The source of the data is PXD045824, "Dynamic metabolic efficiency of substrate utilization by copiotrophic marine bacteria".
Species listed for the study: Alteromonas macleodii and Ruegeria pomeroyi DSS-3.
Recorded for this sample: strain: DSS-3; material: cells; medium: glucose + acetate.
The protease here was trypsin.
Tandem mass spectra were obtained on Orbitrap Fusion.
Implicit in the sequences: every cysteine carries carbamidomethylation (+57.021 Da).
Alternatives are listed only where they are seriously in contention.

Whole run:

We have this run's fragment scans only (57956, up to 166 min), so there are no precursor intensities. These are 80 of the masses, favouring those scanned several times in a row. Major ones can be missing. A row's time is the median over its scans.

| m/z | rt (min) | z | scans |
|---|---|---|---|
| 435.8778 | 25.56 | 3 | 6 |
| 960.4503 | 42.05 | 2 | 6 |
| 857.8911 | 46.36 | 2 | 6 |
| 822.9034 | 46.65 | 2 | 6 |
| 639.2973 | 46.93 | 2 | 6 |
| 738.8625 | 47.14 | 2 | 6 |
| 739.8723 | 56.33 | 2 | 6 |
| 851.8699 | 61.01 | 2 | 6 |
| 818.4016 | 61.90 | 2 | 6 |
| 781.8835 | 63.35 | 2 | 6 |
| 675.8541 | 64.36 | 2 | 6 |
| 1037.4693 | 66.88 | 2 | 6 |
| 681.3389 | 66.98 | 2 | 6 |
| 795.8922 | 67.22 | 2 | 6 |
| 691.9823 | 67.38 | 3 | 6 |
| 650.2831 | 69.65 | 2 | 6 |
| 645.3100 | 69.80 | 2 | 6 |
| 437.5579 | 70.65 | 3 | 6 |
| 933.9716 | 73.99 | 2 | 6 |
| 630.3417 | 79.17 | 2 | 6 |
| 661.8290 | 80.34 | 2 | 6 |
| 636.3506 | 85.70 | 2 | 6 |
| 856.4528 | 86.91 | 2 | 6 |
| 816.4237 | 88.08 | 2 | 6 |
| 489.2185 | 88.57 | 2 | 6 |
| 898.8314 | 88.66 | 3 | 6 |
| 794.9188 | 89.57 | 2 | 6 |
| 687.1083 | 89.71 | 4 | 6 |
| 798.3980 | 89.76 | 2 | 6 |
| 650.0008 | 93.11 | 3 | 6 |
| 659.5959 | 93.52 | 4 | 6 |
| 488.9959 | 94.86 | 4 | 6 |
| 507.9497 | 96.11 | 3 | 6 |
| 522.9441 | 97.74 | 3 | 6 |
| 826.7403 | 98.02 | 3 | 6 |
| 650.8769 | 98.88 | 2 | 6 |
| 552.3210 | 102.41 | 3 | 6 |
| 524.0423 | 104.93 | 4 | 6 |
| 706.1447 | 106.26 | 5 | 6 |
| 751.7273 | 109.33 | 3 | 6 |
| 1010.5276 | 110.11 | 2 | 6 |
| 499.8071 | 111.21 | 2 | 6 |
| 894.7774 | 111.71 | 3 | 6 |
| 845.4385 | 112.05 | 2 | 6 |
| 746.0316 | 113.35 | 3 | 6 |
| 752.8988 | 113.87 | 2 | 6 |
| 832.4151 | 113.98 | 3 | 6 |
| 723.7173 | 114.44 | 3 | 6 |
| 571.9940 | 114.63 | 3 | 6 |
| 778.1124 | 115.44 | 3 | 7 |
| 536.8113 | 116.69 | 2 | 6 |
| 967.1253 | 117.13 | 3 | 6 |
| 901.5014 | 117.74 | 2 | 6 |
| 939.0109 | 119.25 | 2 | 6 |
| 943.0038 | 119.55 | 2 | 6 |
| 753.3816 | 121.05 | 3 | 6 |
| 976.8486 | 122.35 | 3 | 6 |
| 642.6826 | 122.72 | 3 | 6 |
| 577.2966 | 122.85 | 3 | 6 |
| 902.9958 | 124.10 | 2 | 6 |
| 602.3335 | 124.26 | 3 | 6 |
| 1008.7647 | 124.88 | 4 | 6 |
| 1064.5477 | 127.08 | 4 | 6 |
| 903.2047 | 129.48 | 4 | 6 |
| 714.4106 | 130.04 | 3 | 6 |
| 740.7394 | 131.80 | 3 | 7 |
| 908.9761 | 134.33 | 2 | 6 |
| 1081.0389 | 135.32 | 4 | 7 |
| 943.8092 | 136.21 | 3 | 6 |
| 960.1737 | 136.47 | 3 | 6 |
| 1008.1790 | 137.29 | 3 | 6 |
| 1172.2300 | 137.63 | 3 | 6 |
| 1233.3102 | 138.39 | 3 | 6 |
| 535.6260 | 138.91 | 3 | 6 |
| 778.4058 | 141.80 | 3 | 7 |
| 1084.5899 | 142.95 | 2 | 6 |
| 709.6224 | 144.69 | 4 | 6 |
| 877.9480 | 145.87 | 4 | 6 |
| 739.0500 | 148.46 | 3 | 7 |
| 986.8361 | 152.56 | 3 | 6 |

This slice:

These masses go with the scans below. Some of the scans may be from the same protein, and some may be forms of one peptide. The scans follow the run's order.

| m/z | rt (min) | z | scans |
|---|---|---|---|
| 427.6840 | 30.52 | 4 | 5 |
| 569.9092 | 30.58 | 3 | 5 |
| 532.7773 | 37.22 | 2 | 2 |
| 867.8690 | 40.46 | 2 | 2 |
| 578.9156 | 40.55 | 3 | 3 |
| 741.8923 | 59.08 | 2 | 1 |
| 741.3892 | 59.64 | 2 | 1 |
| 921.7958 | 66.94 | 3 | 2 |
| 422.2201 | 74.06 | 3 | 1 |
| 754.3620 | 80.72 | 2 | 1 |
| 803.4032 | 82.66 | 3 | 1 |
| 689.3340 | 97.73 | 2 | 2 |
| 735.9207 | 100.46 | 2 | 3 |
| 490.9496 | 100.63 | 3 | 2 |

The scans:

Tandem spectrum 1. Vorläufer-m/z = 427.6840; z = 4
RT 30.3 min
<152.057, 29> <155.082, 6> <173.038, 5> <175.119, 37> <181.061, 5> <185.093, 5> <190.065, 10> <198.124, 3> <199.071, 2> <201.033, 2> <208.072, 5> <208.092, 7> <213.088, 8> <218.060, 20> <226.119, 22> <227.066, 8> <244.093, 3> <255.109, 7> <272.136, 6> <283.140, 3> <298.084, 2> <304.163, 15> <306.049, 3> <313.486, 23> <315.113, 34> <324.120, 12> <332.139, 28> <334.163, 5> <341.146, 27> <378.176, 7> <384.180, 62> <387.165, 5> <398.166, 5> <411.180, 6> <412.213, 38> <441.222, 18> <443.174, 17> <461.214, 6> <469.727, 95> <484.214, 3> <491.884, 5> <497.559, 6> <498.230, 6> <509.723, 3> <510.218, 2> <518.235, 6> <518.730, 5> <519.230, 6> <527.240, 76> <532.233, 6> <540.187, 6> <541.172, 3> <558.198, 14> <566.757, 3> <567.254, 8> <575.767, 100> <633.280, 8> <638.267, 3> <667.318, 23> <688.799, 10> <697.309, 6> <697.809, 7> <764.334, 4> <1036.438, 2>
Call: CGPQDPDDRPEHER (0.99)
Identified fragments: {"175.12": "y1 +R", "304.16": "y2 +E", "441.22": "y3 +H", "667.32": "y5 +PE", "334.16": "y5++", "412.21": "y6++ +R", "469.73": "y7++ +D", "313.49": "y7+++", "527.24": "y8++ +D", "575.77": "y9++ +P", "384.18": "y9+++", "633.28": "y10++ +D", "697.31": "y11++ +Q", "497.56": "y12+++ +P", "218.06": "b2 +CG", "315.11": "b3 +P", "443.17": "b4 +Q", "558.20": "b5 +D", "461.21": "y7-NH3++", "1036.44": "y8-NH3", "518.24": "y8-H2O++", "518.73": "y8-NH3++", "566.76": "y9-H2O++", "567.25": "y9-NH3++", "688.80": "y11-NH3++", "540.19": "b5-H2O", "541.17": "b5-NH3", "190.07": "a2", "155.08": "int(GP)", "185.09": "int(DP-CO)", "198.12": "int(PQ-CO)", "213.09": "int(DP)", "226.12": "int(PQ)", "244.09": "int(QD)", "272.14": "int(DR)", "283.14": "int(GPQ)", "341.15": "int(PQD)", "387.17": "int(DDR)", "398.17": "int(GPQD)", "484.21": "int(PDDR)", "498.23": "int(DRPE)", "519.23": "y8-NH3++ iso1", "697.81": "y11++ iso1"}

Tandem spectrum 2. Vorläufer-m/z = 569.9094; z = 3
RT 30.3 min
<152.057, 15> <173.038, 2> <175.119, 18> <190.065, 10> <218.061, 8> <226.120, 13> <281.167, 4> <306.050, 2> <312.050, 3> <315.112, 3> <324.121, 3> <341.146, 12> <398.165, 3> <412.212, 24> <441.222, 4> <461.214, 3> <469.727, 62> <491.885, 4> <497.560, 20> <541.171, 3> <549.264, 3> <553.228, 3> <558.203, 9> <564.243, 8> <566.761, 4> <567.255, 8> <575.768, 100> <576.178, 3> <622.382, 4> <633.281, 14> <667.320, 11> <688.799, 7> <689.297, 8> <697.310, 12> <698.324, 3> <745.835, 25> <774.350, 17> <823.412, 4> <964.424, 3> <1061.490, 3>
The same neutral mass as scan 1, at another charge and at about the same time. Recurring here: that scan's y3, y5, y6++, y7++, y9++, y10++, y11++ and y12+++.
Call: CGPQDPDDRPEHER (0.99)
Identified fragments: {"175.12": "y1 +R", "441.22": "y3 +HE", "667.32": "y5 +PE", "823.41": "y6 +R", "412.21": "y6++", "469.73": "y7++ +D", "575.77": "y9++ +PD", "633.28": "y10++ +D", "697.31": "y11++ +Q", "745.84": "y12++ +P", "497.56": "y12+++", "774.35": "y13++ +G", "218.06": "b2 +CG", "315.11": "b3 +P", "558.20": "b5 +QD", "461.21": "y7-NH3++", "566.76": "y9-H2O++", "567.26": "y9-NH3++", "688.80": "y11-NH3++", "541.17": "b5-NH3", "190.07": "a2", "564.24": "p-NH3+++", "226.12": "int(PQ)", "341.15": "int(PQD)", "553.23": "int(PQDPD)", "689.30": "y11-NH3++ iso1"}

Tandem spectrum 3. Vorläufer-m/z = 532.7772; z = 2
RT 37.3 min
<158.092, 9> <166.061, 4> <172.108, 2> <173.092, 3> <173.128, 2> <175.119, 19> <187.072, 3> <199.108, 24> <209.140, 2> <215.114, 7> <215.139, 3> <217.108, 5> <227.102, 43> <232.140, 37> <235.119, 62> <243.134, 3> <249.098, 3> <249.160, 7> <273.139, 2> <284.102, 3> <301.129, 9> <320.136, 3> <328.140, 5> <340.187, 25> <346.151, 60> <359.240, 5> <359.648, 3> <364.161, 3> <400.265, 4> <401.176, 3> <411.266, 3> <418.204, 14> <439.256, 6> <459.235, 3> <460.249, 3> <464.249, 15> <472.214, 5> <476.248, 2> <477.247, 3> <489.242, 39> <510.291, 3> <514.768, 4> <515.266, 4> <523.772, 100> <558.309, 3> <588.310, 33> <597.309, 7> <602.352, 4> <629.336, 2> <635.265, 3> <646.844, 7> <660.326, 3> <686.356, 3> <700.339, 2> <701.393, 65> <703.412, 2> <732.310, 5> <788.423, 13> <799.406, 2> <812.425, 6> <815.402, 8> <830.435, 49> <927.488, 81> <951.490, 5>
Call: HPELVAGEGR (0.99)
Identified fragments: {"175.12": "y1 +R", "232.14": "y2 +G", "418.20": "y4 +GE", "489.24": "y5 +A", "588.31": "y6 +V", "701.39": "y7 +L", "830.44": "y8 +E", "927.49": "y9 +P", "464.25": "y9++", "235.12": "b2 +HP", "364.16": "b3 +E", "477.25": "b4 +L", "158.09": "y1-NH3", "215.11": "y2-NH3", "401.18": "y4-NH3", "472.21": "y5-NH3", "812.43": "y8-H2O", "217.11": "b2-H2O", "346.15": "b3-H2O", "459.24": "b4-H2O", "558.31": "b5-H2O", "629.34": "b6-H2O", "686.36": "b7-H2O", "815.40": "b8-H2O", "523.77": "p-H2O++", "187.07": "int(GE)", "199.11": "int(PE-CO)", "215.14": "int(EL-CO)", "227.10": "int(PE)", "243.13": "int(EL)", "340.19": "int(PEL)", "439.26": "int(PELV)", "510.29": "int(PELVA)"}

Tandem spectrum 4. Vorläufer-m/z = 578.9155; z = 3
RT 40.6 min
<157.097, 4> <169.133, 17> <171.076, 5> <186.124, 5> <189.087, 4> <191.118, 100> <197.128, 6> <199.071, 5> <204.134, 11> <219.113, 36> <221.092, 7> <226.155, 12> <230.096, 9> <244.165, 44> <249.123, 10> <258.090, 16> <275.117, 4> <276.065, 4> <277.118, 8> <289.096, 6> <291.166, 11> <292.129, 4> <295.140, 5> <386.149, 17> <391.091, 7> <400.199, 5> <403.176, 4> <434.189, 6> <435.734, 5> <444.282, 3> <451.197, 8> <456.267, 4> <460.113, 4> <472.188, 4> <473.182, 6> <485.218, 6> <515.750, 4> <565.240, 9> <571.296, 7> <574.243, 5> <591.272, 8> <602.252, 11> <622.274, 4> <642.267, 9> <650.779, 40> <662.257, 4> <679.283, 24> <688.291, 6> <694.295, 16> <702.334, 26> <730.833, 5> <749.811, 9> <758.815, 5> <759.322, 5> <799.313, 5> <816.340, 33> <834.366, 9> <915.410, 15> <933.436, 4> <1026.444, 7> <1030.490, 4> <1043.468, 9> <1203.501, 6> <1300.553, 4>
Call: AFESPCQVHNNCSGK (0.99)
Identified fragments: {"204.13": "y2 +GK", "291.17": "y3 +S", "451.20": "y4 +C", "565.24": "y5 +N", "679.28": "y6 +N", "816.34": "y7 +H", "915.41": "y8 +V", "1043.47": "y9 +Q", "1203.50": "y10 +C", "602.25": "y10++", "1300.55": "y11 +P", "650.78": "y11++", "694.30": "y12++ +S", "758.82": "y13++ +E", "219.11": "b2 +AF", "186.12": "y2-H2O", "662.26": "y6-NH3", "799.31": "y7-NH3", "1026.44": "y9-NH3", "642.27": "y11-NH3++", "749.81": "y13-H2O++", "191.12": "a2", "230.10": "int(PC-CO)", "249.12": "int(FE-CO)", "258.09": "int(PC)", "277.12": "int(FE)", "289.10": "int(CQ)", "386.15": "int(PCQ)", "473.18": "int(SPCQ)", "485.22": "int(PCQV)", "622.27": "int(PCQVH)", "759.32": "y13++ iso1"}
Another precursor seems to contribute: MDRNGKPVCDDSLPK [z=3] - y2 244.17, b3 403.18, y4 444.28, b5 574.24, b6 702.33, y7 834.37, y8 933.44, y9 1030.49

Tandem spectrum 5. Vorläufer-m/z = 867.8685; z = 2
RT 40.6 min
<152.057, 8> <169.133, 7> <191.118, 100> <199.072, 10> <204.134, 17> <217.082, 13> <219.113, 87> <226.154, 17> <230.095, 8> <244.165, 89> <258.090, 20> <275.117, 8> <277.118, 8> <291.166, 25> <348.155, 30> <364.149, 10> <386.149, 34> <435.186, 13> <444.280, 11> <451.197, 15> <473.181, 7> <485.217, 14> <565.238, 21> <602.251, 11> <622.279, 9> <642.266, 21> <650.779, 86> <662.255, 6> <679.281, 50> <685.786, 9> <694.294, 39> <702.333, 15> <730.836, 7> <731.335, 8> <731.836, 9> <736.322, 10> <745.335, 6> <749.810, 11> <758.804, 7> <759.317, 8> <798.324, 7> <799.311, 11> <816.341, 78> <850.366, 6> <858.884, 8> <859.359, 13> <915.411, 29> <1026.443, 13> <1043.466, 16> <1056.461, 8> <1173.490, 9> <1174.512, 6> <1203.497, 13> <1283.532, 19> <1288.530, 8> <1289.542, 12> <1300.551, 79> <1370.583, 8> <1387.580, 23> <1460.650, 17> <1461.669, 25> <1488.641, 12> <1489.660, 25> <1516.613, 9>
Same neutral mass as scan 4, in a different charge state and at about the same time. The peaks in common include scan 4's y7, y8, y9, y10, y10++, y11, y11++ and y12++.
Call: AFESPCQVHNNCSGK (0.99)
Identified fragments: {"204.13": "y2 +GK", "291.17": "y3 +S", "451.20": "y4 +C", "565.24": "y5 +N", "679.28": "y6 +N", "816.34": "y7 +H", "915.41": "y8 +V", "1043.47": "y9 +Q", "1203.50": "y10 +C", "602.25": "y10++", "1300.55": "y11 +P", "650.78": "y11++", "1387.58": "y12 +S", "694.29": "y12++", "1516.61": "y13 +E", "219.11": "b2 +AF", "348.16": "b3 +E", "435.19": "b4 +S", "1056.46": "b9", "662.26": "y6-NH3", "798.32": "y7-H2O", "799.31": "y7-NH3", "1026.44": "y9-NH3", "1283.53": "y11-NH3", "642.27": "y11-NH3++", "685.79": "y12-NH3++", "749.81": "y13-H2O++", "191.12": "a2", "859.36": "p-NH3++", "199.07": "int(ES-H2O)", "217.08": "int(ES)", "230.10": "int(PC-CO)", "258.09": "int(PC)", "277.12": "int(FE)", "364.15": "int(FES)", "386.15": "int(PCQ)", "473.18": "int(SPCQ)", "485.22": "int(PCQV)", "622.28": "int(PCQVH)", "736.32": "int(PCQVHN)"}

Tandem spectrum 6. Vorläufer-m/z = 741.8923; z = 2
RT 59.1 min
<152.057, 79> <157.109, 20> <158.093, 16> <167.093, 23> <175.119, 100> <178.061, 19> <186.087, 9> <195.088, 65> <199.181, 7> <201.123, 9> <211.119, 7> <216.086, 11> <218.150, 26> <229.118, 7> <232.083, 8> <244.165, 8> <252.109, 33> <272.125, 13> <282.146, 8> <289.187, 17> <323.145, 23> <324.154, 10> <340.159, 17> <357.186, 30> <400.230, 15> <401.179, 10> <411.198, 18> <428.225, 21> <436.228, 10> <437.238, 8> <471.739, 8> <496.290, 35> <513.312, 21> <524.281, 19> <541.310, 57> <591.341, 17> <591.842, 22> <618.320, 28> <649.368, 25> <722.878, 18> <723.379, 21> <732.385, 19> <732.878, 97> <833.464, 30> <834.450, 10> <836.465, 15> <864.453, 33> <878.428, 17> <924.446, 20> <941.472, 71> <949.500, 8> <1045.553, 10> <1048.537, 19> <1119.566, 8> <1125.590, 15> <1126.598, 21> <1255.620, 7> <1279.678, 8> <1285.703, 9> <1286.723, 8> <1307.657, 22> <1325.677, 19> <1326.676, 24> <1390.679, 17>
Call: RAEALPPELSGGER with an M+1 precursor (0.90)
Identified fragments: {"175.12": "y1 +R", "618.32": "y6", "941.47": "y9 +PPE", "1125.59": "y11 +AL", "1325.68": "y13 +AE", "357.19": "b3 +RAE", "428.23": "b4 +A", "541.31": "b5 +L", "864.45": "b8 +PPE", "1307.66": "b13", "157.11": "y1-H2O", "158.09": "y1-NH3", "401.18": "y4-NH3", "924.45": "y9-NH3", "211.12": "b2-NH3", "340.16": "b3-NH3", "411.20": "b4-NH3", "524.28": "b5-NH3", "400.23": "a4", "513.31": "a5", "836.47": "a8", "732.39": "p-H2O++", "732.88": "p-NH3++", "201.12": "int(LS)", "272.13": "int(AEA)", "324.15": "int(PPE)", "437.24": "int(LPPE)", "1126.60": "y11 iso1", "1326.68": "y13 iso1"}

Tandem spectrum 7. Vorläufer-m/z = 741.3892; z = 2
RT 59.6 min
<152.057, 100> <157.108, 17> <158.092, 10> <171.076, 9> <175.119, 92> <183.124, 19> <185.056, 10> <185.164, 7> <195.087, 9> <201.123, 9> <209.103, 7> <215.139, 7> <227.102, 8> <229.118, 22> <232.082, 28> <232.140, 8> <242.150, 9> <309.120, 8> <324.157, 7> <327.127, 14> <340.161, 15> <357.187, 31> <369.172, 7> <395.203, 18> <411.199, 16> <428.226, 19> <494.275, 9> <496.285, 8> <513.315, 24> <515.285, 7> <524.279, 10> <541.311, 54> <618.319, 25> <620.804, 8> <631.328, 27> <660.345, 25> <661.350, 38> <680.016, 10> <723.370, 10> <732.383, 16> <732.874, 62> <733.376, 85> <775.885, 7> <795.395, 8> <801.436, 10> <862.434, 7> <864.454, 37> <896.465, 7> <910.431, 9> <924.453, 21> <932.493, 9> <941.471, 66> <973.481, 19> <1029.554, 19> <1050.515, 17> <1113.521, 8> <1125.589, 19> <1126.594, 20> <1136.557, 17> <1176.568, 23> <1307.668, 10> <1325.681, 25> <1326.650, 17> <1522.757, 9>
Call: RAEALPPELSGGER (0.90)
Identified fragments: {"175.12": "y1 +R", "618.32": "y6", "941.47": "y9 +PPE", "1125.59": "y11 +AL", "1325.68": "y13 +AE", "357.19": "b3 +RAE", "428.23": "b4 +A", "541.31": "b5 +L", "864.45": "b8 +PPE", "1307.67": "b13", "157.11": "y1-H2O", "158.09": "y1-NH3", "924.45": "y9-NH3", "340.16": "b3-NH3", "411.20": "b4-NH3", "524.28": "b5-NH3", "513.32": "a5", "732.38": "p-H2O++", "732.87": "p-NH3++", "201.12": "int(LS)", "227.10": "int(PE)", "324.16": "int(PPE)", "733.38": "p-NH3++ iso1", "1126.59": "y11 iso1"}

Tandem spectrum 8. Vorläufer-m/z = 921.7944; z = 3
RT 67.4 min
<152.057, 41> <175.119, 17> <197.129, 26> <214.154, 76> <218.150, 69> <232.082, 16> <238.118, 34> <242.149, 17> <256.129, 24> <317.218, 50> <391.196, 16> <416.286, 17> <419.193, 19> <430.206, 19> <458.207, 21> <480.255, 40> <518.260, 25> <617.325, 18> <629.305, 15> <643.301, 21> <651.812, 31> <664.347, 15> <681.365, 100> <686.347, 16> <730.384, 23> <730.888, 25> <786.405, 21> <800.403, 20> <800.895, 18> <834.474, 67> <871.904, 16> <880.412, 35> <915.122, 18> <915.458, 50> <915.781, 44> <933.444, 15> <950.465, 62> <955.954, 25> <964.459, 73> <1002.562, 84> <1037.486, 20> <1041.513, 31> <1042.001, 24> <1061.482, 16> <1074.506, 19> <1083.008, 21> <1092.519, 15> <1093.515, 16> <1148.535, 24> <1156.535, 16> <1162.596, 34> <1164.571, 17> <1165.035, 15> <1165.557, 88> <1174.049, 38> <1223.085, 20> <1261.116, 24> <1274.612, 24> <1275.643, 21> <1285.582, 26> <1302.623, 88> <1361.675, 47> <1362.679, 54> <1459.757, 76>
Call: no reliable match
Some peaks fit a peptide that may have been co-isolated: QIPARDPGDSQHPSLCPAPGTYVVAK [z=3] - y2 218.15, b2 242.15, y3 317.22, y4 416.29, b6 681.37, y8 834.47, b9 950.47, y10 1002.56, y11 1162.60, b11 1165.56, b12 1302.62, y14 1459.76

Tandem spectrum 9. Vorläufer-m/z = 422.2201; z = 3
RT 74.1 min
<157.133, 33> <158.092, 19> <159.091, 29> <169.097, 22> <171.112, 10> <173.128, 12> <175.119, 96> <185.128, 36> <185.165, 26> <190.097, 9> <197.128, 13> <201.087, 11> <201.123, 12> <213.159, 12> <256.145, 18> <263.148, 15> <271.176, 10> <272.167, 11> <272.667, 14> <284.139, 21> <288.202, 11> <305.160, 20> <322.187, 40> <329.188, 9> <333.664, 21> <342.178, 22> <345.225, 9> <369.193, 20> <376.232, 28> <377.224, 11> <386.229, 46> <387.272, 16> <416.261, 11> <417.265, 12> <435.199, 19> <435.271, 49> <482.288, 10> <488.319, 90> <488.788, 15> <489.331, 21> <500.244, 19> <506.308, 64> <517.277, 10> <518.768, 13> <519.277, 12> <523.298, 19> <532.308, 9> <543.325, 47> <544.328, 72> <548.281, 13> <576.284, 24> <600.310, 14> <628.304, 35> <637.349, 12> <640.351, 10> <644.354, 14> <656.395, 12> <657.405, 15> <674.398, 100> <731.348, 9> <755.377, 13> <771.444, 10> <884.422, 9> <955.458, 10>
Call: LDRDQMALFR (0.99)
Identified fragments: {"175.12": "y1 +R", "322.19": "y2 +F", "435.27": "y3 +L", "506.31": "y4 +A", "637.35": "y5 +M", "518.77": "y8++ +RDQ", "576.28": "y9++ +D", "500.24": "b4", "628.30": "b5 +Q", "158.09": "y1-NH3", "305.16": "y2-NH3", "201.12": "a2", "600.31": "a5"}

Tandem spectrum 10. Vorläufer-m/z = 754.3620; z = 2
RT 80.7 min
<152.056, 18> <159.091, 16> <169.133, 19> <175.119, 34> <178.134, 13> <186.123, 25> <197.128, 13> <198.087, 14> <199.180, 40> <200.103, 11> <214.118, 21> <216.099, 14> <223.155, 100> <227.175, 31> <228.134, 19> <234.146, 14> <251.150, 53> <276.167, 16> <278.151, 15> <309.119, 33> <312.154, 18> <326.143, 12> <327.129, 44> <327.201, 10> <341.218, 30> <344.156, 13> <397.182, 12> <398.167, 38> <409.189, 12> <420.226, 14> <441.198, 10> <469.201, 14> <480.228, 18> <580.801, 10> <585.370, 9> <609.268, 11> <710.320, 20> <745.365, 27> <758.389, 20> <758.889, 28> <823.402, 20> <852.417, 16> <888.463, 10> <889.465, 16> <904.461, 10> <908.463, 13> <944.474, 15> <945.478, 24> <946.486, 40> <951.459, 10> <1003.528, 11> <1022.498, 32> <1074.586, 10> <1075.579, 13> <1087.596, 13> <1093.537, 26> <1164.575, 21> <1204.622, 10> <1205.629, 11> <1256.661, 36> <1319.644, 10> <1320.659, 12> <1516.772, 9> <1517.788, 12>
Call: QSQAAAQLTEAMMK (0.99)
Identified fragments: {"278.15": "y2 +MK", "409.19": "y3 +M", "480.23": "y4 +A", "609.27": "y5 +E", "710.32": "y6 +T", "823.40": "y7 +L", "951.46": "y8 +Q", "1022.50": "y9 +A", "1093.54": "y10 +A", "1164.58": "y11 +A", "216.10": "b2 +QS", "344.16": "b3 +Q", "198.09": "b2-H2O", "326.14": "b3-H2O", "327.13": "b3-NH3", "397.18": "b4-H2O", "398.17": "b4-NH3", "469.20": "b5-NH3", "745.37": "p-H2O++", "214.12": "int(AAA)"}

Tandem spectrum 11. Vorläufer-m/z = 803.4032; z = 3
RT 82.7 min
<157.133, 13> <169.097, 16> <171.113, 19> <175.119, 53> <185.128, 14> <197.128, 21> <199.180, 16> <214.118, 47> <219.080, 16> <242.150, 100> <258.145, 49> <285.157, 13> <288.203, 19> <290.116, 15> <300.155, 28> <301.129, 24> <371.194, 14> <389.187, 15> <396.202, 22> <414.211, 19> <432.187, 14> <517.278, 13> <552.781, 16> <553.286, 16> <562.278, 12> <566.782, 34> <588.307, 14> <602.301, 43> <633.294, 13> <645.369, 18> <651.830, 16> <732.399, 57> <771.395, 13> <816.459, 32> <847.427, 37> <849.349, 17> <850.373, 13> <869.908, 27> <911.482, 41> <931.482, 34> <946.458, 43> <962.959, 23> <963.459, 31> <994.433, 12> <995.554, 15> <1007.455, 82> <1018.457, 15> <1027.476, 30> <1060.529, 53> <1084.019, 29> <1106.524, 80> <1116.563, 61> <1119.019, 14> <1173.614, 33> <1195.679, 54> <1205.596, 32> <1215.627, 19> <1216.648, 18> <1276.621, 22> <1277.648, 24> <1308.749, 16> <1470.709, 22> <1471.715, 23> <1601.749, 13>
Call: GALLESVHMGHAVVCDSSGQVVR (0.90)
Identified fragments: {"175.12": "y1 +R", "645.37": "y6", "732.40": "y7 +S", "847.43": "y8 +D", "1007.46": "y9 +C", "1106.52": "y10 +V", "1205.60": "y11 +V", "1276.62": "y12 +A", "1470.71": "y14 +GH", "1601.75": "y15 +M", "869.91": "y16++ +H", "962.96": "y18++ +SV", "1027.48": "y19++ +E", "1084.02": "y20++ +L", "242.15": "b3 +GAL", "566.78": "b11++", "602.30": "b12++ +A", "651.83": "b13++ +V", "1018.46": "b20++", "157.13": "int(AL-CO)", "171.11": "int(AV)", "185.13": "int(AL)", "285.16": "int(GQV)", "963.46": "y18++ iso1", "1471.72": "y14 iso1"}
Another precursor seems to contribute: SGIMVGLGETEQQVR [z=2] - b3 258.15, b4 389.19, y8 946.46, y10 1116.56, y11 1215.63

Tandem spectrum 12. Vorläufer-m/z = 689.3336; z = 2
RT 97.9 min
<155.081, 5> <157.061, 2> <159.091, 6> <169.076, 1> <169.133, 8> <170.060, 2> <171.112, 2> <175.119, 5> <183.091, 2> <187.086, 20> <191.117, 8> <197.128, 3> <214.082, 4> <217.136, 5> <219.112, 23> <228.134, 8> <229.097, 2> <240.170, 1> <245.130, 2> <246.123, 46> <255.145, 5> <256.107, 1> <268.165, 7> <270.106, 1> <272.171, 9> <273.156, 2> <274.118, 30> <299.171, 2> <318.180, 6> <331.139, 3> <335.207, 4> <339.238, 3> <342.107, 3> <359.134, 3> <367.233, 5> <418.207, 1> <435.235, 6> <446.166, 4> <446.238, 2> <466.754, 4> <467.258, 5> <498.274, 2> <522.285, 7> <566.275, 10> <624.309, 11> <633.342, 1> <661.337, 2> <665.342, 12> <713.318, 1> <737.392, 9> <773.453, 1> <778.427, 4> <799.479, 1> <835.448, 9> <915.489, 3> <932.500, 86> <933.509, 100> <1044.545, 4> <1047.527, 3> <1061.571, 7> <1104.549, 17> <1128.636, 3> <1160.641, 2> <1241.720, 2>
Call: SWGDPGLVMYPR (0.98)
Identified fragments: {"175.12": "y1 +R", "272.17": "y2 +P", "435.24": "y3 +Y", "566.28": "y4 +M", "665.34": "y5 +V", "778.43": "y6 +L", "835.45": "y7 +G", "932.50": "y8 +P", "466.75": "y8++", "1047.53": "y9 +D", "1104.55": "y10 +G", "274.12": "b2 +SW", "331.14": "b3 +G", "446.17": "b4 +D", "713.32": "b7 +PGL", "255.15": "y2-NH3", "418.21": "y3-NH3", "256.11": "b2-H2O", "246.12": "a2", "155.08": "int(PG)", "171.11": "int(GL)", "268.17": "int(PGL)", "270.11": "int(GDP)", "359.13": "int(WGD)", "367.23": "int(PGLV)", "498.27": "int(PGLVM)", "661.34": "int(PGLVMY)", "159.09": "W immonium", "467.26": "y8++ iso1"}
Another precursor seems to contribute: FAVQPVLGSAFSR [z=2] - b2 219.11, b3 318.18, b4 446.24, y6 624.31, y7 737.39, y9 933.51, y10 1061.57, y11 1160.64

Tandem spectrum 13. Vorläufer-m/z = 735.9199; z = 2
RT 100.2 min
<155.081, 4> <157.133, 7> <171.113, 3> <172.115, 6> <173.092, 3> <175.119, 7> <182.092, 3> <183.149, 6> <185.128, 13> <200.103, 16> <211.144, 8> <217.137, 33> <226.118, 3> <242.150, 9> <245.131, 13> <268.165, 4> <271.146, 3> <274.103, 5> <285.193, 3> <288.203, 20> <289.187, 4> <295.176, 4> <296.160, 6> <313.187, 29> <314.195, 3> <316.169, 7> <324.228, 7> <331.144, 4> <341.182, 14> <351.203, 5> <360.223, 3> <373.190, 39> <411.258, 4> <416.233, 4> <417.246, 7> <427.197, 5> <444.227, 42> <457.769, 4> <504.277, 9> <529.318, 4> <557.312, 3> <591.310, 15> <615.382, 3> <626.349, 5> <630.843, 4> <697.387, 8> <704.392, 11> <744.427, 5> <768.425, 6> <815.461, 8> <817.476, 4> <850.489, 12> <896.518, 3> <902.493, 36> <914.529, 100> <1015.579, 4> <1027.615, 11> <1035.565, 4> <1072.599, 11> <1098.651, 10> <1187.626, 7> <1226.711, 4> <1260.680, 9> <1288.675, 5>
Call: MIQALPLLSSGAAAK (0.99)
Identified fragments: {"289.19": "y3 +AAK", "360.22": "y4 +A", "417.25": "y5 +G", "504.28": "y6 +S", "591.31": "y7 +S", "296.16": "y7++", "704.39": "y8 +L", "817.48": "y9 +L", "914.53": "y10 +P", "457.77": "y10++", "1027.62": "y11 +L", "1098.65": "y12 +A", "1226.71": "y13 +Q", "245.13": "b2 +MI", "373.19": "b3 +Q", "444.23": "b4 +A", "557.31": "b5 +L", "896.52": "y10-H2O", "427.20": "b4-NH3", "217.14": "a2", "416.23": "a4", "529.32": "a5", "183.15": "int(LP-CO)", "200.10": "int(QA)", "211.14": "int(LP)", "242.15": "int(IQ)", "313.19": "int(IQA)", "324.23": "int(LPL)", "411.26": "int(PLLS)"}
Another precursor seems to contribute: LATDGISAEVIDLR [z=2] - y1 175.12, b2 185.13, y2 288.20, y5 615.38, y6 744.43, y7 815.46, y8 902.49, y9 1015.58, y10 1072.60, y11 1187.63, y12 1288.68

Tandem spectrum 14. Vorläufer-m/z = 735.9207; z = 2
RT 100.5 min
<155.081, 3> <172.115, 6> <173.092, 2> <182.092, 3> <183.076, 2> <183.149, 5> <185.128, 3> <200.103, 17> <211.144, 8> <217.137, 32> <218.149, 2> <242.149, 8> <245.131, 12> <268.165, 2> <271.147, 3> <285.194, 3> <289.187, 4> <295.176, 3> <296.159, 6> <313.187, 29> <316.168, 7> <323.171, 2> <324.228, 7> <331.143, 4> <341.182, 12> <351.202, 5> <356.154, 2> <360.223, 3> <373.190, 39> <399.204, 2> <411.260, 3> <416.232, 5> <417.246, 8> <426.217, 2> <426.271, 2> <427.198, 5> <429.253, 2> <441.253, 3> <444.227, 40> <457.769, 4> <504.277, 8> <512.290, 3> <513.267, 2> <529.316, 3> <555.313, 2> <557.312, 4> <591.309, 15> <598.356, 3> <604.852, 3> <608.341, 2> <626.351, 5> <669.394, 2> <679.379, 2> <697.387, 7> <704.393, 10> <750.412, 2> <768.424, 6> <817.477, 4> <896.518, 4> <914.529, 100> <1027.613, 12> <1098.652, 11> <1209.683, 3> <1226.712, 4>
The same precursor as scan 13 and at about the same time. The peaks in common include scan 13's y7++, y8, y9, y10, y10++, y11, y12 and y13.
Call: MIQALPLLSSGAAAK (0.99)
Identified fragments: {"218.15": "y2 +AK", "289.19": "y3 +A", "360.22": "y4 +A", "417.25": "y5 +G", "504.28": "y6 +S", "591.31": "y7 +S", "296.16": "y7++", "704.39": "y8 +L", "817.48": "y9 +L", "914.53": "y10 +P", "457.77": "y10++", "1027.61": "y11 +L", "1098.65": "y12 +A", "1226.71": "y13 +Q", "245.13": "b2 +MI", "373.19": "b3 +Q", "444.23": "b4 +A", "557.31": "b5 +L", "896.52": "y10-H2O", "1209.68": "y13-NH3", "604.85": "y13-H2O++", "426.22": "b4-H2O", "427.20": "b4-NH3", "217.14": "a2", "416.23": "a4", "529.32": "a5", "183.15": "int(LP-CO)", "185.13": "int(AL)", "200.10": "int(QA)", "211.14": "int(LP)", "242.15": "int(IQ)", "313.19": "int(IQA)", "324.23": "int(LPL)", "411.26": "int(PLLS)", "426.27": "int(IQAL)", "555.31": "int(PLLSSG)"}

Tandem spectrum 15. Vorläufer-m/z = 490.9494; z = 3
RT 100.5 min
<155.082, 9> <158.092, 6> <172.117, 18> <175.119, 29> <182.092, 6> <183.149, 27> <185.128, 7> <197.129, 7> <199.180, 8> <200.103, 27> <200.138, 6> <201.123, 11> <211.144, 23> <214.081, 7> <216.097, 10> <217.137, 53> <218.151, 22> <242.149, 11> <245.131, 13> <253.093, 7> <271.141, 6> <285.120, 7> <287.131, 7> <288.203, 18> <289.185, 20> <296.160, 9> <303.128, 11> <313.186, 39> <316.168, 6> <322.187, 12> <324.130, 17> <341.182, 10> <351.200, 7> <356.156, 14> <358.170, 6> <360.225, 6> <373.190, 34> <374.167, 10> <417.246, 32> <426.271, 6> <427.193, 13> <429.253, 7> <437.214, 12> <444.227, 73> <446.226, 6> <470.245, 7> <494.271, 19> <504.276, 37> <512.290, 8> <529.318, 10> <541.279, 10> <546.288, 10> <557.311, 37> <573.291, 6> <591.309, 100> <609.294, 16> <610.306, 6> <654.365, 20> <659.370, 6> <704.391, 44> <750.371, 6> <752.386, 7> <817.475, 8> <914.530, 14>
Same neutral mass as scan 14, in a different charge state and at about the same time. Recurring here: scan 14's y4, y5, y6, y7, y7++, y8, y9 and y10.
Call: MIQALPLLSSGAAAK (0.99)
Identified fragments: {"218.15": "y2 +AK", "289.19": "y3 +A", "360.23": "y4 +A", "417.25": "y5 +G", "504.28": "y6 +S", "591.31": "y7 +S", "296.16": "y7++", "704.39": "y8 +L", "817.48": "y9 +L", "914.53": "y10 +P", "245.13": "b2 +MI", "373.19": "b3 +Q", "444.23": "b4 +A", "557.31": "b5 +L", "654.37": "b6 +P", "200.14": "y2-H2O", "201.12": "y2-NH3", "573.29": "y7-H2O", "217.14": "a2", "529.32": "a5", "183.15": "int(LP-CO)", "185.13": "int(AL)", "200.10": "int(QA)", "211.14": "int(LP)", "216.10": "int(SGA)", "242.15": "int(IQ)", "271.14": "int(GAAA)", "303.13": "int(SSGA)", "313.19": "int(IQA)", "426.27": "int(IQAL)"}

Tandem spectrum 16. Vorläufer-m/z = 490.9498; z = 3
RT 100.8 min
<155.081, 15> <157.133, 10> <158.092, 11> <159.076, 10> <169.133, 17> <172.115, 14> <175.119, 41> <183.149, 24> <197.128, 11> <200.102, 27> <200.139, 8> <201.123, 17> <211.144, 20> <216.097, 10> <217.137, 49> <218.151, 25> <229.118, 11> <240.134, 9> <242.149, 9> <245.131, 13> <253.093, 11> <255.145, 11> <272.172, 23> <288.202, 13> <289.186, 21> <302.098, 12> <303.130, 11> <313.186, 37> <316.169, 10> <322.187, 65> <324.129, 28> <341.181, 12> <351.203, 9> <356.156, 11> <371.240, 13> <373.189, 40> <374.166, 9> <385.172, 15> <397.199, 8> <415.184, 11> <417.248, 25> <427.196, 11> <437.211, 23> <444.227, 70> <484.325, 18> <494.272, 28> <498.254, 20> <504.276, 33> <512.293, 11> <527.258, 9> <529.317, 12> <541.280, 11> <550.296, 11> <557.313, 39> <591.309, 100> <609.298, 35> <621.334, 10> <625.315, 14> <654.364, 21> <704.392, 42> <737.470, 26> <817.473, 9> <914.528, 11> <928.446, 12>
The same neutral mass as scan 14, at another charge and at about the same time. Recurring here: that scan's y2, y3, y5, y6, y7, y8, y9 and y10.
Call: MIQALPLLSSGAAAK (0.99)
Identified fragments: {"218.15": "y2 +AK", "289.19": "y3 +A", "417.25": "y5 +GA", "504.28": "y6 +S", "591.31": "y7 +S", "704.39": "y8 +L", "817.47": "y9 +L", "914.53": "y10 +P", "245.13": "b2 +MI", "373.19": "b3 +Q", "444.23": "b4 +A", "557.31": "b5 +L", "654.36": "b6 +P", "200.14": "y2-H2O", "201.12": "y2-NH3", "427.20": "b4-NH3", "217.14": "a2", "529.32": "a5", "200.10": "int(GAA)", "216.10": "int(SGA)", "303.13": "int(SSGA)", "313.19": "int(IQA)"}

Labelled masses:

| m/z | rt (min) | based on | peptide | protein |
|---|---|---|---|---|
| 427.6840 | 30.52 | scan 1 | CGPQDPDDRPEHER | L-asparaginase, thermolabile family (Q5LN63) |
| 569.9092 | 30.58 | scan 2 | CGPQDPDDRPEHER | L-asparaginase, thermolabile family (Q5LN63) |
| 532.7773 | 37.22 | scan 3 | HPELVAGEGR | L-asparaginase, thermolabile family (Q5LN63) |
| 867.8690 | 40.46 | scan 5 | AFESPCQVHNNCSGK | L-asparaginase, thermolabile family (Q5LN63) |
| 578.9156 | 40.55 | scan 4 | AFESPCQVHNNCSGK | L-asparaginase, thermolabile family (Q5LN63) |
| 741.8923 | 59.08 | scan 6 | RAEALPPELSGGER with an M+1 precursor | ftsE |
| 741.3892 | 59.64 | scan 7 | RAEALPPELSGGER | ftsE |
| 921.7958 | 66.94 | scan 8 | unassigned | - |
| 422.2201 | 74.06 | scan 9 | LDRDQMALFR | ftsE |
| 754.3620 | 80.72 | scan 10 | QSQAAAQLTEAMMK | L-asparaginase, thermolabile family (Q5LN63) |
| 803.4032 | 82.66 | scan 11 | GALLESVHMGHAVVCDSSGQVVR | L-asparaginase, thermolabile family (Q5LN63) |
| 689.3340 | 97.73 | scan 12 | SWGDPGLVMYPR | L-asparaginase, thermolabile family (Q5LN63) |
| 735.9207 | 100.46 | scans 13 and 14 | MIQALPLLSSGAAAK | L-asparaginase, thermolabile family (Q5LN63) |
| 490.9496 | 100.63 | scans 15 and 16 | MIQALPLLSSGAAAK | L-asparaginase, thermolabile family (Q5LN63) |

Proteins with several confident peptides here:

- Scans 1, 2, 3, 4, 5, 10, 11, 12, 13, 14, 15 and 16: 7 peptides of L-asparaginase, thermolabile family (SPO3349, Q5LN63). These scans cover residues 13-47, 52-66, 107-120, 124-138 and 215-238 of its 332 residues.
- Scans 6, 7 and 9: 2 peptides of Cell division ATP-binding protein FtsE (ftsE, Q5LXB5). These scans cover residues 86-95 and 147-160 of its 243 residues.